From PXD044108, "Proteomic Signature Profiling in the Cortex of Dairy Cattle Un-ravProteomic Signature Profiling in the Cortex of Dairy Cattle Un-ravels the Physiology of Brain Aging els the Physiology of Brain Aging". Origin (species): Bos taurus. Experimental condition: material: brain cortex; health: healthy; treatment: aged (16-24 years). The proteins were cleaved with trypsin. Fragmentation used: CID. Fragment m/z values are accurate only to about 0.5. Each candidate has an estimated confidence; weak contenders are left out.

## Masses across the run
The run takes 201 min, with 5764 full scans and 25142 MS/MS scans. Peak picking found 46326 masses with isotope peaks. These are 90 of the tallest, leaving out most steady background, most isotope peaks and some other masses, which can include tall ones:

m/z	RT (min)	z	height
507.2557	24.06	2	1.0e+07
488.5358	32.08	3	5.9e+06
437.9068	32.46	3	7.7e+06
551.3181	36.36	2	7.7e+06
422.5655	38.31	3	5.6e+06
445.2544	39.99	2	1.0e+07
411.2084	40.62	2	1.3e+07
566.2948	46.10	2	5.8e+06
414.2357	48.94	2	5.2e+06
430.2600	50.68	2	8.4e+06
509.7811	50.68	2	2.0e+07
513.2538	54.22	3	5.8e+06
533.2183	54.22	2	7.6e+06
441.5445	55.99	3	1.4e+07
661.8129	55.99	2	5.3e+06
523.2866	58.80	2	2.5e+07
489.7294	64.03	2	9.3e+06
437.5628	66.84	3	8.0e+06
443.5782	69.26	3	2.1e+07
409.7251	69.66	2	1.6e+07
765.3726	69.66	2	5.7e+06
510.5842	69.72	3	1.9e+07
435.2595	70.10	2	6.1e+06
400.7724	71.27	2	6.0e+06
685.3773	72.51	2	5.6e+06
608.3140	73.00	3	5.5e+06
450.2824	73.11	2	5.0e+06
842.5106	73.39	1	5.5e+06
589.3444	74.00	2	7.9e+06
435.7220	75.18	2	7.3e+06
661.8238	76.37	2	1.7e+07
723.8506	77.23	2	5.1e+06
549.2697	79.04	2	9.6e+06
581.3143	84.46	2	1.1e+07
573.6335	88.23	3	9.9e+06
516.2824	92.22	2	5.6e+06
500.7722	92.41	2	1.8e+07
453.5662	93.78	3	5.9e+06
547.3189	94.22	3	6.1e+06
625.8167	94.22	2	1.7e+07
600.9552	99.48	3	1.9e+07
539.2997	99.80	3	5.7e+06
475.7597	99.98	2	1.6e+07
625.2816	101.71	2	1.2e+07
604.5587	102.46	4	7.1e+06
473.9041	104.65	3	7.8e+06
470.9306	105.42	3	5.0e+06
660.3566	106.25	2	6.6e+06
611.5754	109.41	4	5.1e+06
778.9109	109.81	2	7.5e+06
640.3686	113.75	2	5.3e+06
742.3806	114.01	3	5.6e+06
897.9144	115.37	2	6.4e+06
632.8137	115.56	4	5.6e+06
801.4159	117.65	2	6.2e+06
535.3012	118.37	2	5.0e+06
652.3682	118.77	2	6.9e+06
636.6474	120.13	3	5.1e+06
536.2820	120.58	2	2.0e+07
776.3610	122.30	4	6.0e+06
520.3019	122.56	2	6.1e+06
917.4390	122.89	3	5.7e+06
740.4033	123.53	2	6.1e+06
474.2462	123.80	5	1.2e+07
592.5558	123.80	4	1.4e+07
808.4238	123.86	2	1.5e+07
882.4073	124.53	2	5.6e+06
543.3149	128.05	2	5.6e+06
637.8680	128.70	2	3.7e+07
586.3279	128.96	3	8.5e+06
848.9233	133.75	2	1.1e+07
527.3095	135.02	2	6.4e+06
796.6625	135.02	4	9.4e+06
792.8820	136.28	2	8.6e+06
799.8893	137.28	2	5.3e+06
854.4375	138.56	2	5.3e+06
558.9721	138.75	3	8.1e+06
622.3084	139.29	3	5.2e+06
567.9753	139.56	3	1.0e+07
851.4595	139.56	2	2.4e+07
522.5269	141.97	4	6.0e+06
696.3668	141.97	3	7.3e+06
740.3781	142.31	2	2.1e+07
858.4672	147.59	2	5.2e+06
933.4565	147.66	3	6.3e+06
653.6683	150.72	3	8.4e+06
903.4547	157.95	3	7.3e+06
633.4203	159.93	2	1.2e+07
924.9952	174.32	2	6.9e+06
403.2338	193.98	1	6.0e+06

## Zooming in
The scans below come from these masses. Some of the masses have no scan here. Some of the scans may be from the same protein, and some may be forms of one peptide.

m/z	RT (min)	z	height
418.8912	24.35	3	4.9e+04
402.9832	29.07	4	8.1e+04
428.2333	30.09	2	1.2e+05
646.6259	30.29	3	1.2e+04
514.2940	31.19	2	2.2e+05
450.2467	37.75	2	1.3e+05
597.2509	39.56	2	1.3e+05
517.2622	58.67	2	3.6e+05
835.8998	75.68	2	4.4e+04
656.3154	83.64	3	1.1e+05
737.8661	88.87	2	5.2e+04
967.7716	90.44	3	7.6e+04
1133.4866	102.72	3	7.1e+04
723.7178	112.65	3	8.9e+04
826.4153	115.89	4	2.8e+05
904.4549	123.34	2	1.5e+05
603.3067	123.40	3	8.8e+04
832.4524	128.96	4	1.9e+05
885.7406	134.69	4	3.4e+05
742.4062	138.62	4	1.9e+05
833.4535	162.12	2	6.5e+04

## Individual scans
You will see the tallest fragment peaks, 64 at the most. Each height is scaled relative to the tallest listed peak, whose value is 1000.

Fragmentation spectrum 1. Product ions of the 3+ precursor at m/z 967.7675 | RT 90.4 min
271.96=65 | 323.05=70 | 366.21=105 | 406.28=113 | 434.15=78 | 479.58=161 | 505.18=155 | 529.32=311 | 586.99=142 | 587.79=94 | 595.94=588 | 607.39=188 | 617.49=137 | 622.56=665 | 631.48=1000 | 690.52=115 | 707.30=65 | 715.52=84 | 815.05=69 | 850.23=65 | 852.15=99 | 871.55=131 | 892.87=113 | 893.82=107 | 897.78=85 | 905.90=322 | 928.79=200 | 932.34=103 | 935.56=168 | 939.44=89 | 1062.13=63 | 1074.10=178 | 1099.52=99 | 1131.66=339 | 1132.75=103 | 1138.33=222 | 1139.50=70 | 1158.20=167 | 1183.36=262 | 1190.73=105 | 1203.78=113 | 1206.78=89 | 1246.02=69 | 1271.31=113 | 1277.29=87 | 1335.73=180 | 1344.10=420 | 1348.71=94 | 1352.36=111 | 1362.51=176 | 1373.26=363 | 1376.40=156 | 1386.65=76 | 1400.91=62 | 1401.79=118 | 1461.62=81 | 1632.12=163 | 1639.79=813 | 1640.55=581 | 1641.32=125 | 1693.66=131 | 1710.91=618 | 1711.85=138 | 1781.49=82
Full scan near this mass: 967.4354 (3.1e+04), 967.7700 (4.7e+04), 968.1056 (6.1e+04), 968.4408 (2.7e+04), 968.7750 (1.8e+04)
Suggested sequence: AAAPPQAKPEGTAAPAAEEEEDEYAGGLC[Carbamidomethyl] as its M+1 isotope, probability 55% / other, probability 45%
Matched peaks:
271.96=65 = unknown | 323.05=70 = unknown | 366.21=105 = unknown | 406.28=113 = y4 | 434.15=78 = unknown | 479.58=161 = unknown | 505.18=155 = unknown | 529.32=311 = unknown | 586.99=142 = unknown | 587.79=94 = unknown | 595.94=588 = b13^2 | 607.39=188 = b7 | 617.49=137 = unknown | 622.56=665 = b14-18^2 or y6-18 | 631.48=1000 = b14^2 | 690.52=115 = unknown | 707.30=65 = unknown | 715.52=84 = b16^2 | 815.05=69 = unknown | 850.23=65 = unknown | 852.15=99 = unknown | 871.55=131 = unknown | 892.87=113 = unknown | 893.82=107 = unknown | 897.78=85 = unknown | 905.90=322 = unknown | 928.79=200 = unknown | 932.34=103 = unknown | 935.56=168 = b20-18^2 | 939.44=89 = unknown | 1062.13=63 = unknown | 1074.10=178 = unknown | 1099.52=99 = unknown | 1131.66=339 = unknown | 1132.75=103 = unknown | 1138.33=222 = unknown | 1139.50=70 = unknown | 1158.20=167 = unknown | 1183.36=262 = y23^2 | 1190.73=105 = b13 | 1203.78=113 = b24-18^2 | 1206.78=89 = unknown | 1246.02=69 = unknown | 1271.31=113 = unknown | 1277.29=87 = unknown | 1335.73=180 = unknown | 1344.10=420 = y26^2 | 1348.71=94 = unknown | 1352.36=111 = unknown | 1362.51=176 = unknown | 1373.26=363 = unknown | 1376.40=156 = unknown | 1386.65=76 = unknown | 1400.91=62 = y12 | 1401.79=118 = unknown | 1461.62=81 = unknown | 1632.12=163 = unknown | 1639.79=813 = y15 | 1640.55=581 = unknown | 1641.32=125 = unknown | 1693.66=131 = unknown | 1710.91=618 = y16 | 1711.85=138 = y16 M+1 | 1781.49=82 = unknown

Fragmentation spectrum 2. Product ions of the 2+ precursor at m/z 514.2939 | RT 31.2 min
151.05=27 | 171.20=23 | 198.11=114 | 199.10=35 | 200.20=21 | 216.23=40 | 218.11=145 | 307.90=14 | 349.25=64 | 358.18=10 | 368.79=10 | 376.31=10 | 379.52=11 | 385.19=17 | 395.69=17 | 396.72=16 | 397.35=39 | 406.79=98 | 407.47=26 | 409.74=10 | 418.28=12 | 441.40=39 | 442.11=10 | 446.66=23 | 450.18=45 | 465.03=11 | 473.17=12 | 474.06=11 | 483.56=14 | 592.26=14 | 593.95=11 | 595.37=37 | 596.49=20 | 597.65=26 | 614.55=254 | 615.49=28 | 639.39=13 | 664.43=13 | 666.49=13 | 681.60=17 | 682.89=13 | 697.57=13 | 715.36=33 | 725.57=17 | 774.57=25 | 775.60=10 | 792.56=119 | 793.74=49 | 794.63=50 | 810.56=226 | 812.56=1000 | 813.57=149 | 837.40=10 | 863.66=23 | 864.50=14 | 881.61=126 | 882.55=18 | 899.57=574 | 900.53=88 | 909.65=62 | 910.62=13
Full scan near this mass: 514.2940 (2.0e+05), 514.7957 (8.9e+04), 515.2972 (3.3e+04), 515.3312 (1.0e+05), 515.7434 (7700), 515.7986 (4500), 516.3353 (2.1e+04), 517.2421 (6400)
Suggested sequence: KSPTPVAEAK, probability 99%
Matched peaks:
151.05=27 = unknown | 171.20=23 = unknown | 198.11=114 = b2-18 | 199.10=35 = unknown | 200.20=21 = unknown | 216.23=40 = b2 | 218.11=145 = y2 | 307.90=14 = unknown | 349.25=64 = y7-18^2 | 358.18=10 = unknown | 368.79=10 = unknown | 376.31=10 = unknown | 379.52=11 = unknown | 385.19=17 = unknown | 395.69=17 = unknown | 396.72=16 = unknown | 397.35=39 = b4-17 | 406.79=98 = y8^2 | 407.47=26 = unknown | 409.74=10 = unknown | 418.28=12 = unknown | 441.40=39 = unknown | 442.11=10 = unknown | 446.66=23 = unknown | 450.18=45 = unknown | 465.03=11 = unknown | 473.17=12 = unknown | 474.06=11 = unknown | 483.56=14 = unknown | 592.26=14 = unknown | 593.95=11 = unknown | 595.37=37 = unknown | 596.49=20 = unknown | 597.65=26 = unknown | 614.55=254 = y6 | 615.49=28 = y6 M+1 | 639.39=13 = unknown | 664.43=13 = unknown | 666.49=13 = unknown | 681.60=17 = unknown | 682.89=13 = unknown | 697.57=13 = unknown | 715.36=33 = y7 | 725.57=17 = unknown | 774.57=25 = unknown | 775.60=10 = unknown | 792.56=119 = b8-18 | 793.74=49 = b8-18 M+1 | 794.63=50 = y8-18 | 810.56=226 = b8 | 812.56=1000 = y8 | 813.57=149 = y8 M+1 | 837.40=10 = unknown | 863.66=23 = b9-18 | 864.50=14 = unknown | 881.61=126 = b9 | 882.55=18 = unknown | 899.57=574 = y9 | 900.53=88 = y9 M+1 | 909.65=62 = unknown | 910.62=13 = unknown

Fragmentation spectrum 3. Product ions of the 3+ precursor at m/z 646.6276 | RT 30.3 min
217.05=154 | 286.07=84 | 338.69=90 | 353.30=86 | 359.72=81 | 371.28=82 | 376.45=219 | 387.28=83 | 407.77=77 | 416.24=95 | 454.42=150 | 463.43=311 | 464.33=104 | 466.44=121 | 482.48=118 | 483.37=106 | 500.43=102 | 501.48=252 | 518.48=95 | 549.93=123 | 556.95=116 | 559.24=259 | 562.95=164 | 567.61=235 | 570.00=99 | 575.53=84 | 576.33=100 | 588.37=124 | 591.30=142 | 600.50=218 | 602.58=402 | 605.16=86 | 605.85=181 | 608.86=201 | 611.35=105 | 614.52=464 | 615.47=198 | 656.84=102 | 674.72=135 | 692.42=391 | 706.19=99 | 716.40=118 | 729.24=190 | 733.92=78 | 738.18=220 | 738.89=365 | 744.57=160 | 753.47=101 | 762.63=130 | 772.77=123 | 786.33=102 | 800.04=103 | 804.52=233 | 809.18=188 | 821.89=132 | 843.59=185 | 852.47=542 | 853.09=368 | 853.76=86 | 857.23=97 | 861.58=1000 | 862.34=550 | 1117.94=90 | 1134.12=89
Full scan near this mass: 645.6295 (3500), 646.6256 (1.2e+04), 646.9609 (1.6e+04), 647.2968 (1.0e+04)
Suggested sequence: SESEGKDAPSEETQSTQK, probability 90%
Matched peaks:
217.05=154 = unknown | 286.07=84 = unknown | 338.69=90 = unknown | 353.30=86 = unknown | 359.72=81 = unknown | 371.28=82 = unknown | 376.45=219 = y3 | 387.28=83 = unknown | 407.77=77 = unknown | 416.24=95 = unknown | 454.42=150 = unknown | 463.43=311 = y4 | 464.33=104 = y4 M+1 | 466.44=121 = unknown | 482.48=118 = unknown | 483.37=106 = unknown | 500.43=102 = unknown | 501.48=252 = unknown | 518.48=95 = unknown | 549.93=123 = unknown | 556.95=116 = unknown | 559.24=259 = unknown | 562.95=164 = unknown | 567.61=235 = unknown | 570.00=99 = unknown | 575.53=84 = unknown | 576.33=100 = unknown | 588.37=124 = unknown | 591.30=142 = y5 | 600.50=218 = b6-18 | 602.58=402 = unknown | 605.16=86 = unknown | 605.85=181 = unknown | 608.86=201 = unknown | 611.35=105 = unknown | 614.52=464 = unknown | 615.47=198 = unknown | 656.84=102 = unknown | 674.72=135 = b13^2 | 692.42=391 = y6 | 706.19=99 = unknown | 716.40=118 = unknown | 729.24=190 = unknown | 733.92=78 = unknown | 738.18=220 = unknown | 738.89=365 = unknown | 744.57=160 = unknown | 753.47=101 = y14^2 | 762.63=130 = unknown | 772.77=123 = unknown | 786.33=102 = unknown | 800.04=103 = unknown | 804.52=233 = b8 | 809.18=188 = unknown | 821.89=132 = unknown | 843.59=185 = unknown | 852.47=542 = unknown | 853.09=368 = unknown | 853.76=86 = unknown | 857.23=97 = unknown | 861.58=1000 = y16^2 | 862.34=550 = unknown | 1117.94=90 = unknown | 1134.12=89 = unknown

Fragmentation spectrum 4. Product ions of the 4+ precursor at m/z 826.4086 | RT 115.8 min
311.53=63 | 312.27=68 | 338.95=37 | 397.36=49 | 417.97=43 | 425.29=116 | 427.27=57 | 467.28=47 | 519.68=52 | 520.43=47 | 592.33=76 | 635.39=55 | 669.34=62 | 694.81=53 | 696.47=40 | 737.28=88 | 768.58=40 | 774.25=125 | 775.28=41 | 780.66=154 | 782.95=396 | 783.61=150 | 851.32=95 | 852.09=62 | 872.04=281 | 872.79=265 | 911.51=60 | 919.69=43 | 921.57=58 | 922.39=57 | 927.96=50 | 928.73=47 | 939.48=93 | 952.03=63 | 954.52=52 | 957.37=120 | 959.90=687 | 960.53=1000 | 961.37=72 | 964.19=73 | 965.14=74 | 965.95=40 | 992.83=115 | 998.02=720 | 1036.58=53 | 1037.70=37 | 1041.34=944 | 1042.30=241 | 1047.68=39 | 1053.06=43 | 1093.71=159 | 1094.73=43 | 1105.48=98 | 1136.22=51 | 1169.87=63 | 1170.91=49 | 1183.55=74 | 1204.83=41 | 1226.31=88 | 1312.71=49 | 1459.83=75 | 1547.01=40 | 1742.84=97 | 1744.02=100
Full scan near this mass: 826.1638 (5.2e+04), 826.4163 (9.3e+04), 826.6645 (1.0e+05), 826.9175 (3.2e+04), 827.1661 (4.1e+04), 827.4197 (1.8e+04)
Suggested sequence: unassigned

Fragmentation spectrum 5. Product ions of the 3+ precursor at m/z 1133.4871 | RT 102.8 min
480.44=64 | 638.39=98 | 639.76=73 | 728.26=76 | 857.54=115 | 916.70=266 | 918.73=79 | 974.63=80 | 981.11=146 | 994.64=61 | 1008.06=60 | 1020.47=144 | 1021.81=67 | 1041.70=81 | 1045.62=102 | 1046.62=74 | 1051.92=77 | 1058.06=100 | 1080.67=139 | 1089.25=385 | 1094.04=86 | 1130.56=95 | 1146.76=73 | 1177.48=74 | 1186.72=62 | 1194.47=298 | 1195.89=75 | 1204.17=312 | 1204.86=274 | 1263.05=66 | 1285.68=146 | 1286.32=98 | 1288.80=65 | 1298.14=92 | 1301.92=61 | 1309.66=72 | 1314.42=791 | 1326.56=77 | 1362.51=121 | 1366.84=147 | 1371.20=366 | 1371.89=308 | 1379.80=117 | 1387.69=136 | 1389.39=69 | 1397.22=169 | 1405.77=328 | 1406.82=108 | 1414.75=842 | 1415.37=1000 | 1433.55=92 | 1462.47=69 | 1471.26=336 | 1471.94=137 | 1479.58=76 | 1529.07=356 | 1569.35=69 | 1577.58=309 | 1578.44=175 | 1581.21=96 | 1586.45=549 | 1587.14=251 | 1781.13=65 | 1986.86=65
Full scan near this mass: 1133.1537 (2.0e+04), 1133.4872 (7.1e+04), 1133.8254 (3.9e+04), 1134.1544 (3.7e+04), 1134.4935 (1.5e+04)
Suggested sequence: LLDDISNGYDDSEEGGHTLGDSSYSYETTEK as its M+1 isotope, probability 55% / LLDDISN[Deamidated]GYDDSEEGGHTLGDSSYSYETTEK, probability 25% / other, probability 20%
A deamidated peptide is hard to tell from a heavier isotope of the unmodified one.
Matched peaks, assuming the first:
480.44=64 = unknown | 638.39=98 = unknown | 639.76=73 = unknown | 728.26=76 = unknown | 857.54=115 = y7 or y23^3 | 916.70=266 = y17^2 | 918.73=79 = unknown | 974.63=80 = unknown | 981.11=146 = y18^2 | 994.64=61 = unknown | 1008.06=60 = unknown | 1020.47=144 = y8 | 1021.81=67 = unknown | 1041.70=81 = unknown | 1045.62=102 = y19^2 | 1046.62=74 = unknown | 1051.92=77 = unknown | 1058.06=100 = y29^3 | 1080.67=139 = unknown | 1089.25=385 = y20^2 | 1094.04=86 = unknown | 1130.56=95 = unknown | 1146.76=73 = y21^2 | 1177.48=74 = y10-17 | 1186.72=62 = unknown | 1194.47=298 = y10 | 1195.89=75 = unknown | 1204.17=312 = y22^2 | 1204.86=274 = unknown | 1263.05=66 = unknown | 1285.68=146 = y23^2 | 1286.32=98 = unknown | 1288.80=65 = unknown | 1298.14=92 = unknown | 1301.92=61 = unknown | 1309.66=72 = y11 | 1314.42=791 = y24^2 or b25^2 | 1326.56=77 = unknown | 1362.51=121 = y25-17^2 or y25-18^2 | 1366.84=147 = y12 | 1371.20=366 = y25^2 | 1371.89=308 = unknown | 1379.80=117 = unknown | 1387.69=136 = unknown | 1389.39=69 = unknown | 1397.22=169 = unknown | 1405.77=328 = y26-18^2 | 1406.82=108 = unknown | 1414.75=842 = y26^2 | 1415.37=1000 = unknown | 1433.55=92 = unknown | 1462.47=69 = unknown | 1471.26=336 = y27^2 | 1471.94=137 = unknown | 1479.58=76 = y13 | 1529.07=356 = y28^2 | 1569.35=69 = unknown | 1577.58=309 = unknown | 1578.44=175 = unknown | 1581.21=96 = unknown | 1586.45=549 = y29^2 | 1587.14=251 = unknown | 1781.13=65 = unknown | 1986.86=65 = unknown

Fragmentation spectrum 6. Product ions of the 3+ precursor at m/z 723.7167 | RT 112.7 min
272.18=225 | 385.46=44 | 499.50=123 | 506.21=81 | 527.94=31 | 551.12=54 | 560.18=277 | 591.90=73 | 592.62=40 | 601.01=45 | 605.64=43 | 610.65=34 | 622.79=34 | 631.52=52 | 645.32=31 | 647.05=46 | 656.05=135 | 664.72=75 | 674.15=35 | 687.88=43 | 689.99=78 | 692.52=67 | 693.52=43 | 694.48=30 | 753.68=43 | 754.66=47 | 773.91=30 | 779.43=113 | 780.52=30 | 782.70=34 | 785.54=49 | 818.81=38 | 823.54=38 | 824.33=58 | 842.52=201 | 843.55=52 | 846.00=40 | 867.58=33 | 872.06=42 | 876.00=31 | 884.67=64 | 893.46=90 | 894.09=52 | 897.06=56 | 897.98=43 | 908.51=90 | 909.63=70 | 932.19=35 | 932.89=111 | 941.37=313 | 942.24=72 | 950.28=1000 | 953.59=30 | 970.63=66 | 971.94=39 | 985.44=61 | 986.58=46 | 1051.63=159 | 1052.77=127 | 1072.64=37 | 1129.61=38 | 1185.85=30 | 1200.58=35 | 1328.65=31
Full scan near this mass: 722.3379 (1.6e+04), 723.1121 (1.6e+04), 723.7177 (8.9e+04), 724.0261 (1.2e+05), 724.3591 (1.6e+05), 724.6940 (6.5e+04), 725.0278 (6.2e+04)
Suggested sequence: VKTYTDELTPIESSVPVYK, probability 90%
Matched peaks:
272.18=225 = unknown | 385.46=44 = unknown | 499.50=123 = unknown | 506.21=81 = y4 | 527.94=31 = unknown | 551.12=54 = unknown | 560.18=277 = y10^2 | 591.90=73 = unknown | 592.62=40 = unknown | 601.01=45 = unknown | 605.64=43 = unknown | 610.65=34 = unknown | 622.79=34 = unknown | 631.52=52 = b11^2 | 645.32=31 = unknown | 647.05=46 = unknown | 656.05=135 = unknown | 664.72=75 = unknown | 674.15=35 = unknown | 687.88=43 = unknown | 689.99=78 = unknown | 692.52=67 = y6 | 693.52=43 = unknown | 694.48=30 = unknown | 753.68=43 = unknown | 754.66=47 = unknown | 773.91=30 = unknown | 779.43=113 = y7 | 780.52=30 = y7 M+1 | 782.70=34 = unknown | 785.54=49 = unknown | 818.81=38 = unknown | 823.54=38 = unknown | 824.33=58 = unknown | 842.52=201 = unknown | 843.55=52 = unknown | 846.00=40 = unknown | 867.58=33 = unknown | 872.06=42 = unknown | 876.00=31 = unknown | 884.67=64 = unknown | 893.46=90 = unknown | 894.09=52 = unknown | 897.06=56 = unknown | 897.98=43 = unknown | 908.51=90 = y8 | 909.63=70 = unknown | 932.19=35 = unknown | 932.89=111 = unknown | 941.37=313 = unknown | 942.24=72 = unknown | 950.28=1000 = b8 | 953.59=30 = unknown | 970.63=66 = unknown | 971.94=39 = unknown | 985.44=61 = unknown | 986.58=46 = unknown | 1051.63=159 = b9 | 1052.77=127 = b9 M+1 | 1072.64=37 = unknown | 1129.61=38 = unknown | 1185.85=30 = unknown | 1200.58=35 = unknown | 1328.65=31 = unknown

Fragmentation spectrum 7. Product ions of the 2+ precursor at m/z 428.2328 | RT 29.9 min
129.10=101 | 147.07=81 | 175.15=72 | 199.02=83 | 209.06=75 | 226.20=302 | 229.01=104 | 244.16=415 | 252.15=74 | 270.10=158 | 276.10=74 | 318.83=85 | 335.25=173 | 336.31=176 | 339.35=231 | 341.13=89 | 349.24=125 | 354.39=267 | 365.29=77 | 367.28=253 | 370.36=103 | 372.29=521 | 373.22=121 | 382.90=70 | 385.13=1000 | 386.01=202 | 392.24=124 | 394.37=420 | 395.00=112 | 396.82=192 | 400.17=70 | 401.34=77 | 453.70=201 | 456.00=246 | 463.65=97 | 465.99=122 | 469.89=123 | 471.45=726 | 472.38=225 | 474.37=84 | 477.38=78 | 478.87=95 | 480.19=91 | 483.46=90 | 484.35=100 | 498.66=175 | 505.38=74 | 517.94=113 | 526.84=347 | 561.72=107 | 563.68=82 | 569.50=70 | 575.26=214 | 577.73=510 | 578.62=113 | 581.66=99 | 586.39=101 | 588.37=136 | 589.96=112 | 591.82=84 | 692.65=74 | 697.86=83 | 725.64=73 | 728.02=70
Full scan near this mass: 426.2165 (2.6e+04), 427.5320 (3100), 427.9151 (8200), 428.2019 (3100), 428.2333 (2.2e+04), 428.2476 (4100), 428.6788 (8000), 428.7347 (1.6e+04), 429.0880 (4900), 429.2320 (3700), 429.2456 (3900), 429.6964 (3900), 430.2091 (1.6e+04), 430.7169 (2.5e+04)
Suggested sequence: [Gln->pyro-Glu]-QGTDVKPK, probability 99%
Matched peaks:
129.10=101 = y1-18 | 147.07=81 = y1 | 175.15=72 = unknown | 199.02=83 = unknown | 209.06=75 = unknown | 226.20=302 = y2-18 | 229.01=104 = unknown | 244.16=415 = y2 | 252.15=74 = b3-18 | 270.10=158 = b3 | 276.10=74 = unknown | 318.83=85 = unknown | 335.25=173 = unknown | 336.31=176 = unknown | 339.35=231 = unknown | 341.13=89 = unknown | 349.24=125 = unknown | 354.39=267 = unknown | 365.29=77 = unknown | 367.28=253 = unknown | 370.36=103 = unknown | 372.29=521 = y3 | 373.22=121 = y3 M+1 | 382.90=70 = unknown | 385.13=1000 = b4 | 386.01=202 = b4 M+1 | 392.24=124 = unknown | 394.37=420 = unknown | 395.00=112 = unknown | 396.82=192 = unknown | 400.17=70 = unknown | 401.34=77 = unknown | 453.70=201 = unknown | 456.00=246 = unknown | 463.65=97 = unknown | 465.99=122 = unknown | 469.89=123 = unknown | 471.45=726 = y4 | 472.38=225 = y4 M+1 | 474.37=84 = unknown | 477.38=78 = unknown | 478.87=95 = unknown | 480.19=91 = unknown | 483.46=90 = unknown | 484.35=100 = b5 | 498.66=175 = unknown | 505.38=74 = unknown | 517.94=113 = unknown | 526.84=347 = unknown | 561.72=107 = unknown | 563.68=82 = unknown | 569.50=70 = unknown | 575.26=214 = unknown | 577.73=510 = unknown | 578.62=113 = unknown | 581.66=99 = unknown | 586.39=101 = y5 | 588.37=136 = unknown | 589.96=112 = unknown | 591.82=84 = unknown | 692.65=74 = unknown | 697.86=83 = unknown | 725.64=73 = unknown | 728.02=70 = unknown

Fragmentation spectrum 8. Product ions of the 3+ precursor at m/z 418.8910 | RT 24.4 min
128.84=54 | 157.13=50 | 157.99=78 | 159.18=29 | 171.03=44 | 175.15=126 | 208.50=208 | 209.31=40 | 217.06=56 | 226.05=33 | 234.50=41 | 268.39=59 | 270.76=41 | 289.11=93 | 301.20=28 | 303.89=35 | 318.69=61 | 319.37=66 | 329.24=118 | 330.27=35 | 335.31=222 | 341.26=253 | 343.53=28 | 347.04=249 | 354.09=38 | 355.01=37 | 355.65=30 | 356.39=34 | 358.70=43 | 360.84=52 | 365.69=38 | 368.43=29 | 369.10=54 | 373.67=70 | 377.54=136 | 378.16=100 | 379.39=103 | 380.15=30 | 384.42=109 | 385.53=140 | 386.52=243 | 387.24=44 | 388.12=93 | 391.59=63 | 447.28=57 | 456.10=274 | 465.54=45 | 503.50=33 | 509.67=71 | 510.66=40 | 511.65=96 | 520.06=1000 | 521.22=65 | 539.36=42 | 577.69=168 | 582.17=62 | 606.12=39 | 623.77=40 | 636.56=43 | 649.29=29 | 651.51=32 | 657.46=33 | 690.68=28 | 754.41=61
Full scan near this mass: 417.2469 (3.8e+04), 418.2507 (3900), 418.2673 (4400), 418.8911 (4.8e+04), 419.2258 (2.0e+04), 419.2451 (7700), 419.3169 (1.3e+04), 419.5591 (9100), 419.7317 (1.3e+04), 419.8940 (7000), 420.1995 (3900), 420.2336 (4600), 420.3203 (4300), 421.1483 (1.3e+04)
Suggested sequence: TDKRPPGSPSGR, probability 99%
Matched peaks:
128.84=54 = unknown | 157.13=50 = unknown | 157.99=78 = unknown | 159.18=29 = unknown | 171.03=44 = unknown | 175.15=126 = y1 | 208.50=208 = unknown | 209.31=40 = unknown | 217.06=56 = b2 | 226.05=33 = unknown | 234.50=41 = unknown | 268.39=59 = unknown | 270.76=41 = unknown | 289.11=93 = unknown | 301.20=28 = y3-18 | 303.89=35 = unknown | 318.69=61 = unknown | 319.37=66 = unknown | 329.24=118 = y7^2 | 330.27=35 = unknown | 335.31=222 = unknown | 341.26=253 = unknown | 343.53=28 = unknown | 347.04=249 = y10^3 | 354.09=38 = unknown | 355.01=37 = unknown | 355.65=30 = unknown | 356.39=34 = unknown | 358.70=43 = unknown | 360.84=52 = unknown | 365.69=38 = unknown | 368.43=29 = unknown | 369.10=54 = unknown | 373.67=70 = unknown | 377.54=136 = y8^2 | 378.16=100 = unknown | 379.39=103 = unknown | 380.15=30 = unknown | 384.42=109 = unknown | 385.53=140 = y11^3 | 386.52=243 = unknown | 387.24=44 = unknown | 388.12=93 = unknown | 391.59=63 = unknown | 447.28=57 = unknown | 456.10=274 = y9^2 | 465.54=45 = unknown | 503.50=33 = unknown | 509.67=71 = unknown | 510.66=40 = unknown | 511.65=96 = unknown | 520.06=1000 = y10^2 | 521.22=65 = unknown | 539.36=42 = unknown | 577.69=168 = y11^2 | 582.17=62 = unknown | 606.12=39 = unknown | 623.77=40 = unknown | 636.56=43 = unknown | 649.29=29 = unknown | 651.51=32 = unknown | 657.46=33 = y7 | 690.68=28 = unknown | 754.41=61 = y8

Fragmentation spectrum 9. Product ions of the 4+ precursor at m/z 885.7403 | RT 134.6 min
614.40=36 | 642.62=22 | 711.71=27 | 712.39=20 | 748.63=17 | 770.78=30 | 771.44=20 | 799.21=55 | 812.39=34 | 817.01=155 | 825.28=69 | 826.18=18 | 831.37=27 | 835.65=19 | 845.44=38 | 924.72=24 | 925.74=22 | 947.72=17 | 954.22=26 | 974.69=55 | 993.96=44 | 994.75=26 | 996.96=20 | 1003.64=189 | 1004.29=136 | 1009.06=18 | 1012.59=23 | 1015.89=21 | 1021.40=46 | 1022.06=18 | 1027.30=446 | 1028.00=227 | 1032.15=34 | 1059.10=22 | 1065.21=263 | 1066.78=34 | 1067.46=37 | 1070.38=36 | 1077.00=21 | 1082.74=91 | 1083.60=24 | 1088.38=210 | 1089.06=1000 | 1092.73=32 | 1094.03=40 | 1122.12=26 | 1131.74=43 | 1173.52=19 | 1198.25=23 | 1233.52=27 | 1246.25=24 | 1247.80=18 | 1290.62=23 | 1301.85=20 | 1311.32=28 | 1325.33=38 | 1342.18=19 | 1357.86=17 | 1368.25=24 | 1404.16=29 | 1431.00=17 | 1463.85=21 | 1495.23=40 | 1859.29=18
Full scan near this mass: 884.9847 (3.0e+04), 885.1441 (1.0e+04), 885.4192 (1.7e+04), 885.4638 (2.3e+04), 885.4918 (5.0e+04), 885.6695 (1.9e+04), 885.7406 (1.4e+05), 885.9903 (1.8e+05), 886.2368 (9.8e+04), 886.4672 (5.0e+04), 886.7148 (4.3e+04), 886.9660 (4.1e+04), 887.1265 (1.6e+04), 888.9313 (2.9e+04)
Suggested sequence: YIAIASTTVETKEPEKEIRPALELLEPIEQK as its M+1 isotope, probability 45% / YIAIASTTVETKEPEKEIRPALELLEPIEQ[Deamidated]K, probability 15% / other, probability 40%
A deamidated peptide is hard to tell from a heavier isotope of the unmodified one.
Matched peaks, assuming the first:
614.40=36 = y5 | 642.62=22 = unknown | 711.71=27 = unknown | 712.39=20 = unknown | 748.63=17 = unknown | 770.78=30 = unknown | 771.44=20 = unknown | 799.21=55 = unknown | 812.39=34 = unknown | 817.01=155 = unknown | 825.28=69 = unknown | 826.18=18 = unknown | 831.37=27 = unknown | 835.65=19 = unknown | 845.44=38 = unknown | 924.72=24 = unknown | 925.74=22 = unknown | 947.72=17 = unknown | 954.22=26 = unknown | 974.69=55 = unknown | 993.96=44 = unknown | 994.75=26 = unknown | 996.96=20 = unknown | 1003.64=189 = y26^3 | 1004.29=136 = unknown | 1009.06=18 = unknown | 1012.59=23 = unknown | 1015.89=21 = unknown | 1021.40=46 = unknown | 1022.06=18 = unknown | 1027.30=446 = y27^3 | 1028.00=227 = unknown | 1032.15=34 = unknown | 1059.10=22 = unknown | 1065.21=263 = unknown | 1066.78=34 = y18^2 | 1067.46=37 = unknown | 1070.38=36 = unknown | 1077.00=21 = unknown | 1082.74=91 = y29-17^3 or y29-18^3 | 1083.60=24 = unknown | 1088.38=210 = y29^3 | 1089.06=1000 = b29^3 | 1092.73=32 = unknown | 1094.03=40 = unknown | 1122.12=26 = unknown | 1131.74=43 = unknown | 1173.52=19 = unknown | 1198.25=23 = unknown | 1233.52=27 = unknown | 1246.25=24 = unknown | 1247.80=18 = unknown | 1290.62=23 = unknown | 1301.85=20 = unknown | 1311.32=28 = unknown | 1325.33=38 = unknown | 1342.18=19 = unknown | 1357.86=17 = unknown | 1368.25=24 = unknown | 1404.16=29 = unknown | 1431.00=17 = unknown | 1463.85=21 = unknown | 1495.23=40 = unknown | 1859.29=18 = unknown

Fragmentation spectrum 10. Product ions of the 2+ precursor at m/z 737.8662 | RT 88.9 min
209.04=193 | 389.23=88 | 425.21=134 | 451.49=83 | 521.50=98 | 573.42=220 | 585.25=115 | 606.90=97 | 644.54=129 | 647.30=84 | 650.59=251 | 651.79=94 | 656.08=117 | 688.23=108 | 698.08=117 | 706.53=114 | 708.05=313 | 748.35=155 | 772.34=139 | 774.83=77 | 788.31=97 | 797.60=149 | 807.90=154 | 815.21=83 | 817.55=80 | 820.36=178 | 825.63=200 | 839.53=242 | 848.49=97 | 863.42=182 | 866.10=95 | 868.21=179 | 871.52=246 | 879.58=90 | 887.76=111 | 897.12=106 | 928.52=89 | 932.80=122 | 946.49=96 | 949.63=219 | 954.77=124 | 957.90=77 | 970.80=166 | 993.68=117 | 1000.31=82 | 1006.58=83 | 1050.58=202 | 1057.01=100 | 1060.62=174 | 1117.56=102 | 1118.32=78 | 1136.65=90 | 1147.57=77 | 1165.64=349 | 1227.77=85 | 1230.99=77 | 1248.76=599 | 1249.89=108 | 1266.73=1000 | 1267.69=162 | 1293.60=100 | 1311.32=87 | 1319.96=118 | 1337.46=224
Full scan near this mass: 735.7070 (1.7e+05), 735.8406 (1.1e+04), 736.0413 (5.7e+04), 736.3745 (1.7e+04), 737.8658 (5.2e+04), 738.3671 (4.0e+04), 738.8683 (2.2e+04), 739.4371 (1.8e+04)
Suggested sequence: HATDTSLVEC[Carbamidomethyl]LTK, probability 99%
Matched peaks:
209.04=193 = b2 | 389.23=88 = unknown | 425.21=134 = b4 | 451.49=83 = unknown | 521.50=98 = y4 | 573.42=220 = unknown | 585.25=115 = unknown | 606.90=97 = unknown | 644.54=129 = unknown | 647.30=84 = unknown | 650.59=251 = y5 | 651.79=94 = unknown | 656.08=117 = unknown | 688.23=108 = unknown | 698.08=117 = unknown | 706.53=114 = unknown | 708.05=313 = unknown | 748.35=155 = unknown | 772.34=139 = unknown | 774.83=77 = unknown | 788.31=97 = unknown | 797.60=149 = unknown | 807.90=154 = unknown | 815.21=83 = unknown | 817.55=80 = unknown | 820.36=178 = unknown | 825.63=200 = b8 | 839.53=242 = unknown | 848.49=97 = unknown | 863.42=182 = unknown | 866.10=95 = unknown | 868.21=179 = unknown | 871.52=246 = unknown | 879.58=90 = unknown | 887.76=111 = unknown | 897.12=106 = unknown | 928.52=89 = unknown | 932.80=122 = unknown | 946.49=96 = unknown | 949.63=219 = y8 | 954.77=124 = unknown | 957.90=77 = unknown | 970.80=166 = unknown | 993.68=117 = unknown | 1000.31=82 = unknown | 1006.58=83 = unknown | 1050.58=202 = y9 | 1057.01=100 = unknown | 1060.62=174 = unknown | 1117.56=102 = unknown | 1118.32=78 = unknown | 1136.65=90 = unknown | 1147.57=77 = y10-18 | 1165.64=349 = y10 | 1227.77=85 = b11 | 1230.99=77 = unknown | 1248.76=599 = unknown | 1249.89=108 = unknown | 1266.73=1000 = y11 | 1267.69=162 = y11 M+1 | 1293.60=100 = unknown | 1311.32=87 = unknown | 1319.96=118 = unknown | 1337.46=224 = unknown

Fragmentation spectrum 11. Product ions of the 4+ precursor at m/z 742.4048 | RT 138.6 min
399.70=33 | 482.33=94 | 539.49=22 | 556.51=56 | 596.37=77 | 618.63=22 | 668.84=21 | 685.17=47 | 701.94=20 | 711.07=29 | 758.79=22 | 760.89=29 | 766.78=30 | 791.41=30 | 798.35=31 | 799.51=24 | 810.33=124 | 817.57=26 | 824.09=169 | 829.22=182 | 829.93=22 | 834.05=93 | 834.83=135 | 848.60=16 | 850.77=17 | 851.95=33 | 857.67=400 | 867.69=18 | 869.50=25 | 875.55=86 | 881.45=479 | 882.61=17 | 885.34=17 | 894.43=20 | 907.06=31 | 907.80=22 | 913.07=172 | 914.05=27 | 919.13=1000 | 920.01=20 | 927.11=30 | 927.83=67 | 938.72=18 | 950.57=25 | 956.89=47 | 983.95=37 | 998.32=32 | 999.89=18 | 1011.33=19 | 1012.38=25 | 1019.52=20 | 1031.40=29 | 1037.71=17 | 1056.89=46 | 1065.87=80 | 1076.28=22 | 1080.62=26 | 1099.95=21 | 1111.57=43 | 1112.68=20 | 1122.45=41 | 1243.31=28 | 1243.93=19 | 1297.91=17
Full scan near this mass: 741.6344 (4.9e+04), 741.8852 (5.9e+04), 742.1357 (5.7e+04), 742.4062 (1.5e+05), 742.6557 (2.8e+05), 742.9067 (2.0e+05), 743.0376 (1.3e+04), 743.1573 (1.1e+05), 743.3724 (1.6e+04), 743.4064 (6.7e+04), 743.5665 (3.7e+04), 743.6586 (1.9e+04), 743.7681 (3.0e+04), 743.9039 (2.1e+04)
Suggested sequence: VLLATGDVHSQVIC[Carbamidomethyl]EVAHVTLQGGPPLR, probability 99%
Matched peaks:
399.70=33 = unknown | 482.33=94 = y4 | 539.49=22 = unknown | 556.51=56 = unknown | 596.37=77 = y6 | 618.63=22 = unknown | 668.84=21 = unknown | 685.17=47 = unknown | 701.94=20 = unknown | 711.07=29 = unknown | 758.79=22 = unknown | 760.89=29 = unknown | 766.78=30 = unknown | 791.41=30 = unknown | 798.35=31 = unknown | 799.51=24 = unknown | 810.33=124 = b23^3 | 817.57=26 = y15^2 | 824.09=169 = y23^3 | 829.22=182 = b24^3 | 829.93=22 = unknown | 834.05=93 = unknown | 834.83=135 = unknown | 848.60=16 = unknown | 850.77=17 = unknown | 851.95=33 = unknown | 857.67=400 = y24^3 | 867.69=18 = unknown | 869.50=25 = unknown | 875.55=86 = y25-18^3 or y25-17^3 | 881.45=479 = y25^3 | 882.61=17 = unknown | 885.34=17 = unknown | 894.43=20 = unknown | 907.06=31 = unknown | 907.80=22 = unknown | 913.07=172 = y26-18^3 | 914.05=27 = unknown | 919.13=1000 = y26^3 | 920.01=20 = unknown | 927.11=30 = unknown | 927.83=67 = unknown | 938.72=18 = unknown | 950.57=25 = unknown | 956.89=47 = unknown | 983.95=37 = unknown | 998.32=32 = unknown | 999.89=18 = unknown | 1011.33=19 = unknown | 1012.38=25 = unknown | 1019.52=20 = y10-18 | 1031.40=29 = unknown | 1037.71=17 = unknown | 1056.89=46 = unknown | 1065.87=80 = unknown | 1076.28=22 = unknown | 1080.62=26 = unknown | 1099.95=21 = unknown | 1111.57=43 = unknown | 1112.68=20 = unknown | 1122.45=41 = unknown | 1243.31=28 = b24^2 | 1243.93=19 = unknown | 1297.91=17 = unknown

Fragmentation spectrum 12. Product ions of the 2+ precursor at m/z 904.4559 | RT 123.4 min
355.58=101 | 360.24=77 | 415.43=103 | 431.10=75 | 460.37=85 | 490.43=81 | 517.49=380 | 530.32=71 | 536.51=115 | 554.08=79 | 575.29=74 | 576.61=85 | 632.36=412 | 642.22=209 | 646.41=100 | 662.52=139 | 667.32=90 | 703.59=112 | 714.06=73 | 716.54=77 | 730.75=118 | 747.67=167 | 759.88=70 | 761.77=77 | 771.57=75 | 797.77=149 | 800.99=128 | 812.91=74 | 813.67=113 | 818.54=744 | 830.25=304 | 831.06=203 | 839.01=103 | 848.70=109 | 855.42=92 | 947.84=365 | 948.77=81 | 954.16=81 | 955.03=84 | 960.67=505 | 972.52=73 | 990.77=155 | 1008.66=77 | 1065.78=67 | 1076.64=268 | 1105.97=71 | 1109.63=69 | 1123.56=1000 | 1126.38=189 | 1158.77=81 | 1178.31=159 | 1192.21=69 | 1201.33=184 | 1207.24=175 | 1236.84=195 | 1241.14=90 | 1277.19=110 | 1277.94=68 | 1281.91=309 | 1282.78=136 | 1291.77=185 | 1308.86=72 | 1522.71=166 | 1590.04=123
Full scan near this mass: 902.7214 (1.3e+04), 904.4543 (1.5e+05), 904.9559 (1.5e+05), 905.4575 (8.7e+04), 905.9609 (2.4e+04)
Suggested sequence: IATTGQLYAAWDGGLDR, probability 99%
Matched peaks:
355.58=101 = unknown | 360.24=77 = unknown | 415.43=103 = unknown | 431.10=75 = unknown | 460.37=85 = y4 | 490.43=81 = unknown | 517.49=380 = y5 | 530.32=71 = unknown | 536.51=115 = unknown | 554.08=79 = unknown | 575.29=74 = unknown | 576.61=85 = unknown | 632.36=412 = y6 | 642.22=209 = unknown | 646.41=100 = unknown | 662.52=139 = unknown | 667.32=90 = unknown | 703.59=112 = unknown | 714.06=73 = unknown | 716.54=77 = unknown | 730.75=118 = unknown | 747.67=167 = unknown | 759.88=70 = unknown | 761.77=77 = unknown | 771.57=75 = unknown | 797.77=149 = unknown | 800.99=128 = unknown | 812.91=74 = unknown | 813.67=113 = unknown | 818.54=744 = y7 | 830.25=304 = unknown | 831.06=203 = unknown | 839.01=103 = unknown | 848.70=109 = b8 | 855.42=92 = unknown | 947.84=365 = unknown | 948.77=81 = unknown | 954.16=81 = unknown | 955.03=84 = unknown | 960.67=505 = y9 | 972.52=73 = b10-18 | 990.77=155 = b10 | 1008.66=77 = unknown | 1065.78=67 = unknown | 1076.64=268 = unknown | 1105.97=71 = unknown | 1109.63=69 = unknown | 1123.56=1000 = y10 | 1126.38=189 = unknown | 1158.77=81 = b11-18 | 1178.31=159 = unknown | 1192.21=69 = unknown | 1201.33=184 = unknown | 1207.24=175 = unknown | 1236.84=195 = y11 | 1241.14=90 = unknown | 1277.19=110 = unknown | 1277.94=68 = unknown | 1281.91=309 = unknown | 1282.78=136 = unknown | 1291.77=185 = b12 | 1308.86=72 = unknown | 1522.71=166 = y14 | 1590.04=123 = unknown

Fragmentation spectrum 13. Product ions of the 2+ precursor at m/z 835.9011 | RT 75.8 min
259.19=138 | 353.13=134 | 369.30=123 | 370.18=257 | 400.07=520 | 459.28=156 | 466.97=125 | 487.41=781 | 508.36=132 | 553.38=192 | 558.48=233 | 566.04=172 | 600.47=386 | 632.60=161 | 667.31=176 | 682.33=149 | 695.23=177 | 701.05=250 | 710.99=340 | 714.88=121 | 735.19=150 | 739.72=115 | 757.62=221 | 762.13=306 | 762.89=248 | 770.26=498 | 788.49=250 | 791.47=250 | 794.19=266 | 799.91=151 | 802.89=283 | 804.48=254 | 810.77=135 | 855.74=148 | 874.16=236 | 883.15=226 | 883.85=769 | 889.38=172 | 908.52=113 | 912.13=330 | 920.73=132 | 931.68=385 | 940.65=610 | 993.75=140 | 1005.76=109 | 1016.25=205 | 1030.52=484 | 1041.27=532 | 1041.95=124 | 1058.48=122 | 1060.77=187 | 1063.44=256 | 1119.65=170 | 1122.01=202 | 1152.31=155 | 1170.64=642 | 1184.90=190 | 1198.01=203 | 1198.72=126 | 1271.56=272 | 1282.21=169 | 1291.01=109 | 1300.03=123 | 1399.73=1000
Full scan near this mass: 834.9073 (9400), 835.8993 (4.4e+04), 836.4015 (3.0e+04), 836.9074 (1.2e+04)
Suggested sequence: EIEEETGGPELSGAPR, probability 99%
Matched peaks:
259.19=138 = unknown | 353.13=134 = unknown | 369.30=123 = unknown | 370.18=257 = unknown | 400.07=520 = y4 | 459.28=156 = unknown | 466.97=125 = unknown | 487.41=781 = y5 | 508.36=132 = unknown | 553.38=192 = unknown | 558.48=233 = unknown | 566.04=172 = unknown | 600.47=386 = y6 | 632.60=161 = unknown | 667.31=176 = unknown | 682.33=149 = unknown | 695.23=177 = unknown | 701.05=250 = unknown | 710.99=340 = unknown | 714.88=121 = y14^2 | 735.19=150 = unknown | 739.72=115 = unknown | 757.62=221 = unknown | 762.13=306 = unknown | 762.89=248 = unknown | 770.26=498 = unknown | 788.49=250 = b7 | 791.47=250 = unknown | 794.19=266 = unknown | 799.91=151 = unknown | 802.89=283 = unknown | 804.48=254 = unknown | 810.77=135 = unknown | 855.74=148 = unknown | 874.16=236 = unknown | 883.15=226 = unknown | 883.85=769 = y9 | 889.38=172 = unknown | 908.52=113 = unknown | 912.13=330 = unknown | 920.73=132 = unknown | 931.68=385 = unknown | 940.65=610 = y10 | 993.75=140 = unknown | 1005.76=109 = unknown | 1016.25=205 = unknown | 1030.52=484 = unknown | 1041.27=532 = unknown | 1041.95=124 = unknown | 1058.48=122 = unknown | 1060.77=187 = unknown | 1063.44=256 = unknown | 1119.65=170 = unknown | 1122.01=202 = unknown | 1152.31=155 = unknown | 1170.64=642 = y12 | 1184.90=190 = unknown | 1198.01=203 = unknown | 1198.72=126 = unknown | 1271.56=272 = b12 | 1282.21=169 = unknown | 1291.01=109 = unknown | 1300.03=123 = unknown | 1399.73=1000 = b14

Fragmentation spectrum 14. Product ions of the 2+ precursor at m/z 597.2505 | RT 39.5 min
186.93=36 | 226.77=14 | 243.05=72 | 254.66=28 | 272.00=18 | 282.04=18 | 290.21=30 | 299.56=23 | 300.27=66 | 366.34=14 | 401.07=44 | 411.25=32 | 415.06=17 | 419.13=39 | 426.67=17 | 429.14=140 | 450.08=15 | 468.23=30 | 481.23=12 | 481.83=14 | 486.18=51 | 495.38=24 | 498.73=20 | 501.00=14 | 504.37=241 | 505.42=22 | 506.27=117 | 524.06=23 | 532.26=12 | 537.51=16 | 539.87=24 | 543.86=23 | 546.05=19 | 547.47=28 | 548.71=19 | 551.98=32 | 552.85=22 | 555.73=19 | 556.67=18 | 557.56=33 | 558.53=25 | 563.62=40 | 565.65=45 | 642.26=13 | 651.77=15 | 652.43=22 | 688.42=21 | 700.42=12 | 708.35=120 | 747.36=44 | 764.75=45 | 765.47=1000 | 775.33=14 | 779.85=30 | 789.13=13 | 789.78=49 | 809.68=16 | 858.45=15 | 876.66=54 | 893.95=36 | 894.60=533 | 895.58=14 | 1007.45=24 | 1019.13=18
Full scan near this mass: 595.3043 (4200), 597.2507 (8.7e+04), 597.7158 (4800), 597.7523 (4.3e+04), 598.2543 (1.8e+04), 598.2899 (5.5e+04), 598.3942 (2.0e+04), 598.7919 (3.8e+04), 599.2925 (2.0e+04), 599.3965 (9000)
Suggested sequence: DALEGDSSEDR, probability 99%
Matched peaks:
186.93=36 = b2 | 226.77=14 = unknown | 243.05=72 = unknown | 254.66=28 = unknown | 272.00=18 = unknown | 282.04=18 = unknown | 290.21=30 = y2 | 299.56=23 = unknown | 300.27=66 = b3 | 366.34=14 = unknown | 401.07=44 = unknown | 411.25=32 = b4-18 | 415.06=17 = unknown | 419.13=39 = y3 | 426.67=17 = unknown | 429.14=140 = b4 | 450.08=15 = unknown | 468.23=30 = b5-18 | 481.23=12 = unknown | 481.83=14 = unknown | 486.18=51 = b5 | 495.38=24 = unknown | 498.73=20 = unknown | 501.00=14 = unknown | 504.37=241 = y9^2 | 505.42=22 = unknown | 506.27=117 = y4 | 524.06=23 = unknown | 532.26=12 = unknown | 537.51=16 = unknown | 539.87=24 = y10^2 | 543.86=23 = unknown | 546.05=19 = unknown | 547.47=28 = unknown | 548.71=19 = unknown | 551.98=32 = unknown | 552.85=22 = unknown | 555.73=19 = unknown | 556.67=18 = unknown | 557.56=33 = unknown | 558.53=25 = unknown | 563.62=40 = unknown | 565.65=45 = unknown | 642.26=13 = unknown | 651.77=15 = unknown | 652.43=22 = unknown | 688.42=21 = b7 | 700.42=12 = unknown | 708.35=120 = y6 | 747.36=44 = unknown | 764.75=45 = unknown | 765.47=1000 = y7 | 775.33=14 = unknown | 779.85=30 = unknown | 789.13=13 = unknown | 789.78=49 = unknown | 809.68=16 = unknown | 858.45=15 = unknown | 876.66=54 = unknown | 893.95=36 = unknown | 894.60=533 = y8 | 895.58=14 = y8 M+1 | 1007.45=24 = y9 | 1019.13=18 = unknown

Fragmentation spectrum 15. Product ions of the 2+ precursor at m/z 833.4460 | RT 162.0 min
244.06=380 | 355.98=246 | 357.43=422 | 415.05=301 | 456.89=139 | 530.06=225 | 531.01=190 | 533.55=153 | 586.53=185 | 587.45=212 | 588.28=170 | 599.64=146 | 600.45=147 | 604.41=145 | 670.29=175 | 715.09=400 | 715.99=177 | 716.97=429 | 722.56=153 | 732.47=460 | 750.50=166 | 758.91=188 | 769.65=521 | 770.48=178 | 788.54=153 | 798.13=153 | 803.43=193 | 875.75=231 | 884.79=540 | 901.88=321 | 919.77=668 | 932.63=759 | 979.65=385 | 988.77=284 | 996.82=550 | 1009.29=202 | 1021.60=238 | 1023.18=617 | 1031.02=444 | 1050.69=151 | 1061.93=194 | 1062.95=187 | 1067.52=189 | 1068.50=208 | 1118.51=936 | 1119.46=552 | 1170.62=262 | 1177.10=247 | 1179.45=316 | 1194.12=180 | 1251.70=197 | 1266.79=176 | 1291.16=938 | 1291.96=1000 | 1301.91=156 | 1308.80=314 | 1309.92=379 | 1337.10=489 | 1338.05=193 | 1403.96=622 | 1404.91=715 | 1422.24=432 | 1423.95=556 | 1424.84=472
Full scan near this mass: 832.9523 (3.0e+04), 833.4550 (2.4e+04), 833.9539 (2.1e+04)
Suggested sequence: Q[Deamidated]LSAFGEYVAEILPK, probability 50% / other, probability 50%
Matched peaks:
244.06=380 = unknown | 355.98=246 = unknown | 357.43=422 = y3 | 415.05=301 = unknown | 456.89=139 = unknown | 530.06=225 = unknown | 531.01=190 = unknown | 533.55=153 = unknown | 586.53=185 = unknown | 587.45=212 = b6-18 | 588.28=170 = unknown | 599.64=146 = y5 | 600.45=147 = unknown | 604.41=145 = unknown | 670.29=175 = unknown | 715.09=400 = unknown | 715.99=177 = unknown | 716.97=429 = unknown | 722.56=153 = unknown | 732.47=460 = unknown | 750.50=166 = unknown | 758.91=188 = unknown | 769.65=521 = y7 | 770.48=178 = y7 M+1 | 788.54=153 = unknown | 798.13=153 = unknown | 803.43=193 = unknown | 875.75=231 = unknown | 884.79=540 = unknown | 901.88=321 = unknown | 919.77=668 = unknown | 932.63=759 = y8 | 979.65=385 = unknown | 988.77=284 = unknown | 996.82=550 = b9 | 1009.29=202 = unknown | 1021.60=238 = unknown | 1023.18=617 = unknown | 1031.02=444 = unknown | 1050.69=151 = b10-17 | 1061.93=194 = y9 | 1062.95=187 = unknown | 1067.52=189 = b10 | 1068.50=208 = unknown | 1118.51=936 = y10 | 1119.46=552 = y10 M+1 | 1170.62=262 = unknown | 1177.10=247 = unknown | 1179.45=316 = unknown | 1194.12=180 = unknown | 1251.70=197 = unknown | 1266.79=176 = unknown | 1291.16=938 = unknown | 1291.96=1000 = unknown | 1301.91=156 = unknown | 1308.80=314 = unknown | 1309.92=379 = b12 | 1337.10=489 = y12 | 1338.05=193 = y12 M+1 | 1403.96=622 = unknown | 1404.91=715 = b13-18 | 1422.24=432 = unknown | 1423.95=556 = y13 | 1424.84=472 = y13 M+1

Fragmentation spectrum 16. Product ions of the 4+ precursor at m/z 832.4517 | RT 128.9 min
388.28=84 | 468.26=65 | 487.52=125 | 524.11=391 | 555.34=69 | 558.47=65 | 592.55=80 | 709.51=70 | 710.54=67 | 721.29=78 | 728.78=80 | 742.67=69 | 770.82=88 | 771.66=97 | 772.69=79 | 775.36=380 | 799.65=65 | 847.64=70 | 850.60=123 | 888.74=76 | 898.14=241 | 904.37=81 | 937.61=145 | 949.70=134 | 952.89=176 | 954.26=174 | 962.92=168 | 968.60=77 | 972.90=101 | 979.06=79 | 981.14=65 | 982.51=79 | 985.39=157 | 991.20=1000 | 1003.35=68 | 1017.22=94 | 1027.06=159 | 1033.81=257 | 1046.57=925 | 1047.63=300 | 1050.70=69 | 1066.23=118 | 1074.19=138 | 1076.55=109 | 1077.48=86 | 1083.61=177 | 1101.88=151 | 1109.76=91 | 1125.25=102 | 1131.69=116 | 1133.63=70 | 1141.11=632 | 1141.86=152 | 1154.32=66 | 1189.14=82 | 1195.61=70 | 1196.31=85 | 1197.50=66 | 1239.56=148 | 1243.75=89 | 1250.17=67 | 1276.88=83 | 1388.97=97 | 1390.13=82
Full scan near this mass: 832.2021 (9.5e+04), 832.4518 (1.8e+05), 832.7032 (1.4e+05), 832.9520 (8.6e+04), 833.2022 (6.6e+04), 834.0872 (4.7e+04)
Suggested sequence: DIKPQLELIEDEEKLKQ[Deamidated]TEPVEAYVIQK, probability 65% / DIKPQLELIEDEEKLKQTEPVEAYVIQK as its M+1 isotope, probability 15% / other, probability 20%
Matched peaks, assuming the first:
388.28=84 = y3 | 468.26=65 = unknown | 487.52=125 = y4 | 524.11=391 = y9^2 | 555.34=69 = unknown | 558.47=65 = unknown | 592.55=80 = y15^3 | 709.51=70 = unknown | 710.54=67 = unknown | 721.29=78 = unknown | 728.78=80 = unknown | 742.67=69 = unknown | 770.82=88 = unknown | 771.66=97 = unknown | 772.69=79 = unknown | 775.36=380 = unknown | 799.65=65 = unknown | 847.64=70 = unknown | 850.60=123 = y7 | 888.74=76 = unknown | 898.14=241 = unknown | 904.37=81 = unknown | 937.61=145 = b8 | 949.70=134 = y8 | 952.89=176 = unknown | 954.26=174 = unknown | 962.92=168 = unknown | 968.60=77 = unknown | 972.90=101 = unknown | 979.06=79 = unknown | 981.14=65 = unknown | 982.51=79 = unknown | 985.39=157 = unknown | 991.20=1000 = y25^3 | 1003.35=68 = unknown | 1017.22=94 = y17^2 or b17-18^2 | 1027.06=159 = unknown | 1033.81=257 = y26^3 or b9-17 | 1046.57=925 = y9 | 1047.63=300 = y9 M+1 | 1050.70=69 = b9 | 1066.23=118 = unknown | 1074.19=138 = unknown | 1076.55=109 = b18^2 | 1077.48=86 = unknown | 1083.61=177 = unknown | 1101.88=151 = unknown | 1109.76=91 = unknown | 1125.25=102 = unknown | 1131.69=116 = unknown | 1133.63=70 = unknown | 1141.11=632 = b19^2 | 1141.86=152 = unknown | 1154.32=66 = unknown | 1189.14=82 = unknown | 1195.61=70 = y20^2 | 1196.31=85 = unknown | 1197.50=66 = unknown | 1239.56=148 = b21^2 | 1243.75=89 = unknown | 1250.17=67 = unknown | 1276.88=83 = y11 | 1388.97=97 = unknown | 1390.13=82 = unknown

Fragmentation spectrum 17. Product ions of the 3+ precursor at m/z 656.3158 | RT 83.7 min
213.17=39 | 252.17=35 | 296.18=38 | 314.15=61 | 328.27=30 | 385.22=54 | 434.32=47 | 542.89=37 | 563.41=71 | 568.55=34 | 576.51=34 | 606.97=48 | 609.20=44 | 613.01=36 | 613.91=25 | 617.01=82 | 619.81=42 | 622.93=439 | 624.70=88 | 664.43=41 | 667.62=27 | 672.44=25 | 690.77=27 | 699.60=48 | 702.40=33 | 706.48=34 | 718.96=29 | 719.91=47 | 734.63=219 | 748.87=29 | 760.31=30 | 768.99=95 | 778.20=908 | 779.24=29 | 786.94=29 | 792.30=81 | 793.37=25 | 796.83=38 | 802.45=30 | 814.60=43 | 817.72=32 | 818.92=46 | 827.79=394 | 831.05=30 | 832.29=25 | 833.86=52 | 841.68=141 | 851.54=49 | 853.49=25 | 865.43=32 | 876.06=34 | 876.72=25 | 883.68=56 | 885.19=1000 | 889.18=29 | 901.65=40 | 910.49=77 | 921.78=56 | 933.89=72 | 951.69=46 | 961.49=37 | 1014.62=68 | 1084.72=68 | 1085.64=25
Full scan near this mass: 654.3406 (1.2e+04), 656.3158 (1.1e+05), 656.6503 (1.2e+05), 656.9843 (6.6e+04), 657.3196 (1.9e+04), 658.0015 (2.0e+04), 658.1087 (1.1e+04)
Suggested sequence: TPDVSGYYYEKTESVTK, probability 99%
Matched peaks:
213.17=39 = unknown | 252.17=35 = unknown | 296.18=38 = b3-18 | 314.15=61 = b3 | 328.27=30 = unknown | 385.22=54 = unknown | 434.32=47 = y4 | 542.89=37 = y9^2 | 563.41=71 = y5 | 568.55=34 = unknown | 576.51=34 = unknown | 606.97=48 = unknown | 609.20=44 = unknown | 613.01=36 = unknown | 613.91=25 = unknown | 617.01=82 = unknown | 619.81=42 = unknown | 622.93=439 = y16^3 | 624.70=88 = y10^2 | 664.43=41 = y6 | 667.62=27 = unknown | 672.44=25 = unknown | 690.77=27 = unknown | 699.60=48 = unknown | 702.40=33 = b7-18 | 706.48=34 = unknown | 718.96=29 = unknown | 719.91=47 = unknown | 734.63=219 = y12^2 | 748.87=29 = unknown | 760.31=30 = unknown | 768.99=95 = y13-18^2 | 778.20=908 = y13^2 | 779.24=29 = unknown | 786.94=29 = unknown | 792.30=81 = y7 | 793.37=25 = y7 M+1 | 796.83=38 = unknown | 802.45=30 = unknown | 814.60=43 = unknown | 817.72=32 = unknown | 818.92=46 = unknown | 827.79=394 = y14^2 | 831.05=30 = unknown | 832.29=25 = unknown | 833.86=52 = unknown | 841.68=141 = unknown | 851.54=49 = unknown | 853.49=25 = unknown | 865.43=32 = unknown | 876.06=34 = unknown | 876.72=25 = unknown | 883.68=56 = unknown | 885.19=1000 = y15^2 | 889.18=29 = unknown | 901.65=40 = unknown | 910.49=77 = unknown | 921.78=56 = unknown | 933.89=72 = unknown | 951.69=46 = unknown | 961.49=37 = unknown | 1014.62=68 = unknown | 1084.72=68 = y9 | 1085.64=25 = y9 M+1

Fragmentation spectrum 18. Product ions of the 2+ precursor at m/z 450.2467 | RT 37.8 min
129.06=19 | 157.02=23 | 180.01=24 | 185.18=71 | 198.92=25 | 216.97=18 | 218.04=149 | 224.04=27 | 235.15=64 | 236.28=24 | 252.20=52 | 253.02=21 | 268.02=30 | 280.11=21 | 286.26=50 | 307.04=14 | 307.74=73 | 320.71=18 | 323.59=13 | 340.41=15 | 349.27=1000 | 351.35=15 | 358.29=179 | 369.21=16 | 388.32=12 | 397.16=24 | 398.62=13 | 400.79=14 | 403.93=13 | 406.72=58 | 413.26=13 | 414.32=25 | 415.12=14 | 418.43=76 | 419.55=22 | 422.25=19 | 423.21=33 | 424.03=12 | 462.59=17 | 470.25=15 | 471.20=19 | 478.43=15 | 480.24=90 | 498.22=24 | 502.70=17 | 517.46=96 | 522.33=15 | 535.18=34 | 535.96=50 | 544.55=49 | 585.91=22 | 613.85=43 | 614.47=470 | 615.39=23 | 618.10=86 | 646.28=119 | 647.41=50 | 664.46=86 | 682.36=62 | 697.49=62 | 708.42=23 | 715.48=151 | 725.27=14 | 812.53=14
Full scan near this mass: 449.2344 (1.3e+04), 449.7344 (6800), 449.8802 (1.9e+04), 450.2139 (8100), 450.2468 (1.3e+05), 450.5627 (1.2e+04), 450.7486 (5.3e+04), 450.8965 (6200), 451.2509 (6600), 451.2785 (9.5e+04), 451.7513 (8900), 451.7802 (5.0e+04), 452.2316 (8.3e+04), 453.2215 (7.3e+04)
Against scan 2, the neutral mass is about 128.09 Da lighter. Shared peaks include scan 2's y2, y6 and y7. Shifted by that mass: scan 2's b8 to 682.36 (b7 here).
Suggested sequence: SPTPVAEAK, probability 99%
Matched peaks:
129.06=19 = unknown | 157.02=23 = unknown | 180.01=24 = unknown | 185.18=71 = b2 | 198.92=25 = unknown | 216.97=18 = unknown | 218.04=149 = y2 | 224.04=27 = unknown | 235.15=64 = unknown | 236.28=24 = unknown | 252.20=52 = unknown | 253.02=21 = unknown | 268.02=30 = unknown | 280.11=21 = unknown | 286.26=50 = b3 | 307.04=14 = unknown | 307.74=73 = y6^2 | 320.71=18 = unknown | 323.59=13 = unknown | 340.41=15 = unknown | 349.27=1000 = y7-18^2 | 351.35=15 = unknown | 358.29=179 = y7^2 | 369.21=16 = unknown | 388.32=12 = unknown | 397.16=24 = unknown | 398.62=13 = unknown | 400.79=14 = unknown | 403.93=13 = unknown | 406.72=58 = unknown | 413.26=13 = unknown | 414.32=25 = unknown | 415.12=14 = unknown | 418.43=76 = y4 | 419.55=22 = y4 M+1 | 422.25=19 = unknown | 423.21=33 = unknown | 424.03=12 = unknown | 462.59=17 = unknown | 470.25=15 = unknown | 471.20=19 = unknown | 478.43=15 = unknown | 480.24=90 = unknown | 498.22=24 = unknown | 502.70=17 = unknown | 517.46=96 = y5 | 522.33=15 = unknown | 535.18=34 = unknown | 535.96=50 = unknown | 544.55=49 = unknown | 585.91=22 = unknown | 613.85=43 = unknown | 614.47=470 = y6 | 615.39=23 = y6 M+1 | 618.10=86 = unknown | 646.28=119 = unknown | 647.41=50 = unknown | 664.46=86 = b7-18 | 682.36=62 = b7 | 697.49=62 = y7-18 | 708.42=23 = unknown | 715.48=151 = y7 | 725.27=14 = unknown | 812.53=14 = unknown

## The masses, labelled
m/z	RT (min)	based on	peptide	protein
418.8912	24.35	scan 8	TDKRPPGSPSGR	ANK2
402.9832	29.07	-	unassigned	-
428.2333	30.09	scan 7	[Gln->pyro-Glu]-QGTDVKPK	MAP1B
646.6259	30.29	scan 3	SESEGKDAPSEETQSTQK	ANK2
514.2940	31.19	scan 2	KSPTPVAEAK	MAP1B
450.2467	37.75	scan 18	SPTPVAEAK	MAP1B
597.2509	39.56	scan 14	DALEGDSSEDR	BCAN
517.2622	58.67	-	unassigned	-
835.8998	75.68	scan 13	EIEEETGGPELSGAPR	BCAN
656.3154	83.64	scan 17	TPDVSGYYYEKTESVTK	MAP1B
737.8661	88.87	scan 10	HATDTSLVEC[Carbamidomethyl]LTK	ANK2
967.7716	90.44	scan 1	AAAPPQAKPEGTAAPAAEEEEDEYAGGLC[Carbamidomethyl] as its M+1 isotope (uncertain)	NAPG, if the peptide is right
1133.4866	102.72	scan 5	LLDDISNGYDDSEEGGHTLGDSSYSYETTEK as its M+1 isotope (uncertain)	MAP1B, if the peptide is right
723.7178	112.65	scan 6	VKTYTDELTPIESSVPVYK	NDUFS3
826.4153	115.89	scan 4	unassigned	-
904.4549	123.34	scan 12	IATTGQLYAAWDGGLDR	BCAN
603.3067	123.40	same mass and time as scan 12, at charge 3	IATTGQLYAAWDGGLDR	BCAN
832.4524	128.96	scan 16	DIKPQLELIEDEEKLKQ[Deamidated]TEPVEAYVIQK (modification uncertain)	MAP1B
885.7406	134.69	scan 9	YIAIASTTVETKEPEKEIRPALELLEPIEQK as its M+1 isotope (only a guess)	GDI2, if the peptide is right
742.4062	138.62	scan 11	VLLATGDVHSQVIC[Carbamidomethyl]EVAHVTLQGGPPLR	SIRPA
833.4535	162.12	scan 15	Q[Deamidated]LSAFGEYVAEILPK (uncertain)	NDUFS3, if the peptide is right

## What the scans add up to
- Scans 2, 7, 16, 17 and 18: 5 peptides of Microtubule associated protein 1B (MAP1B, A0A3Q1MTY6). These scans cover residues 622-629, 741-750, 850-877 and 1893-1909 of its 2463 residues. Scan 5 may belong here too.
- Scans 3, 8 and 10: 3 peptides of Ankyrin 2 (ANK2, A0AAA9T728). These scans cover residues 1722-1739, 1958-1969 and 3671-3683 of its 4179 residues.
- Scans 12, 13 and 14: 3 peptides of Brevican core protein (BCAN, Q28062). These scans cover residues 23-33, 284-300 and 565-580 of its 912 residues.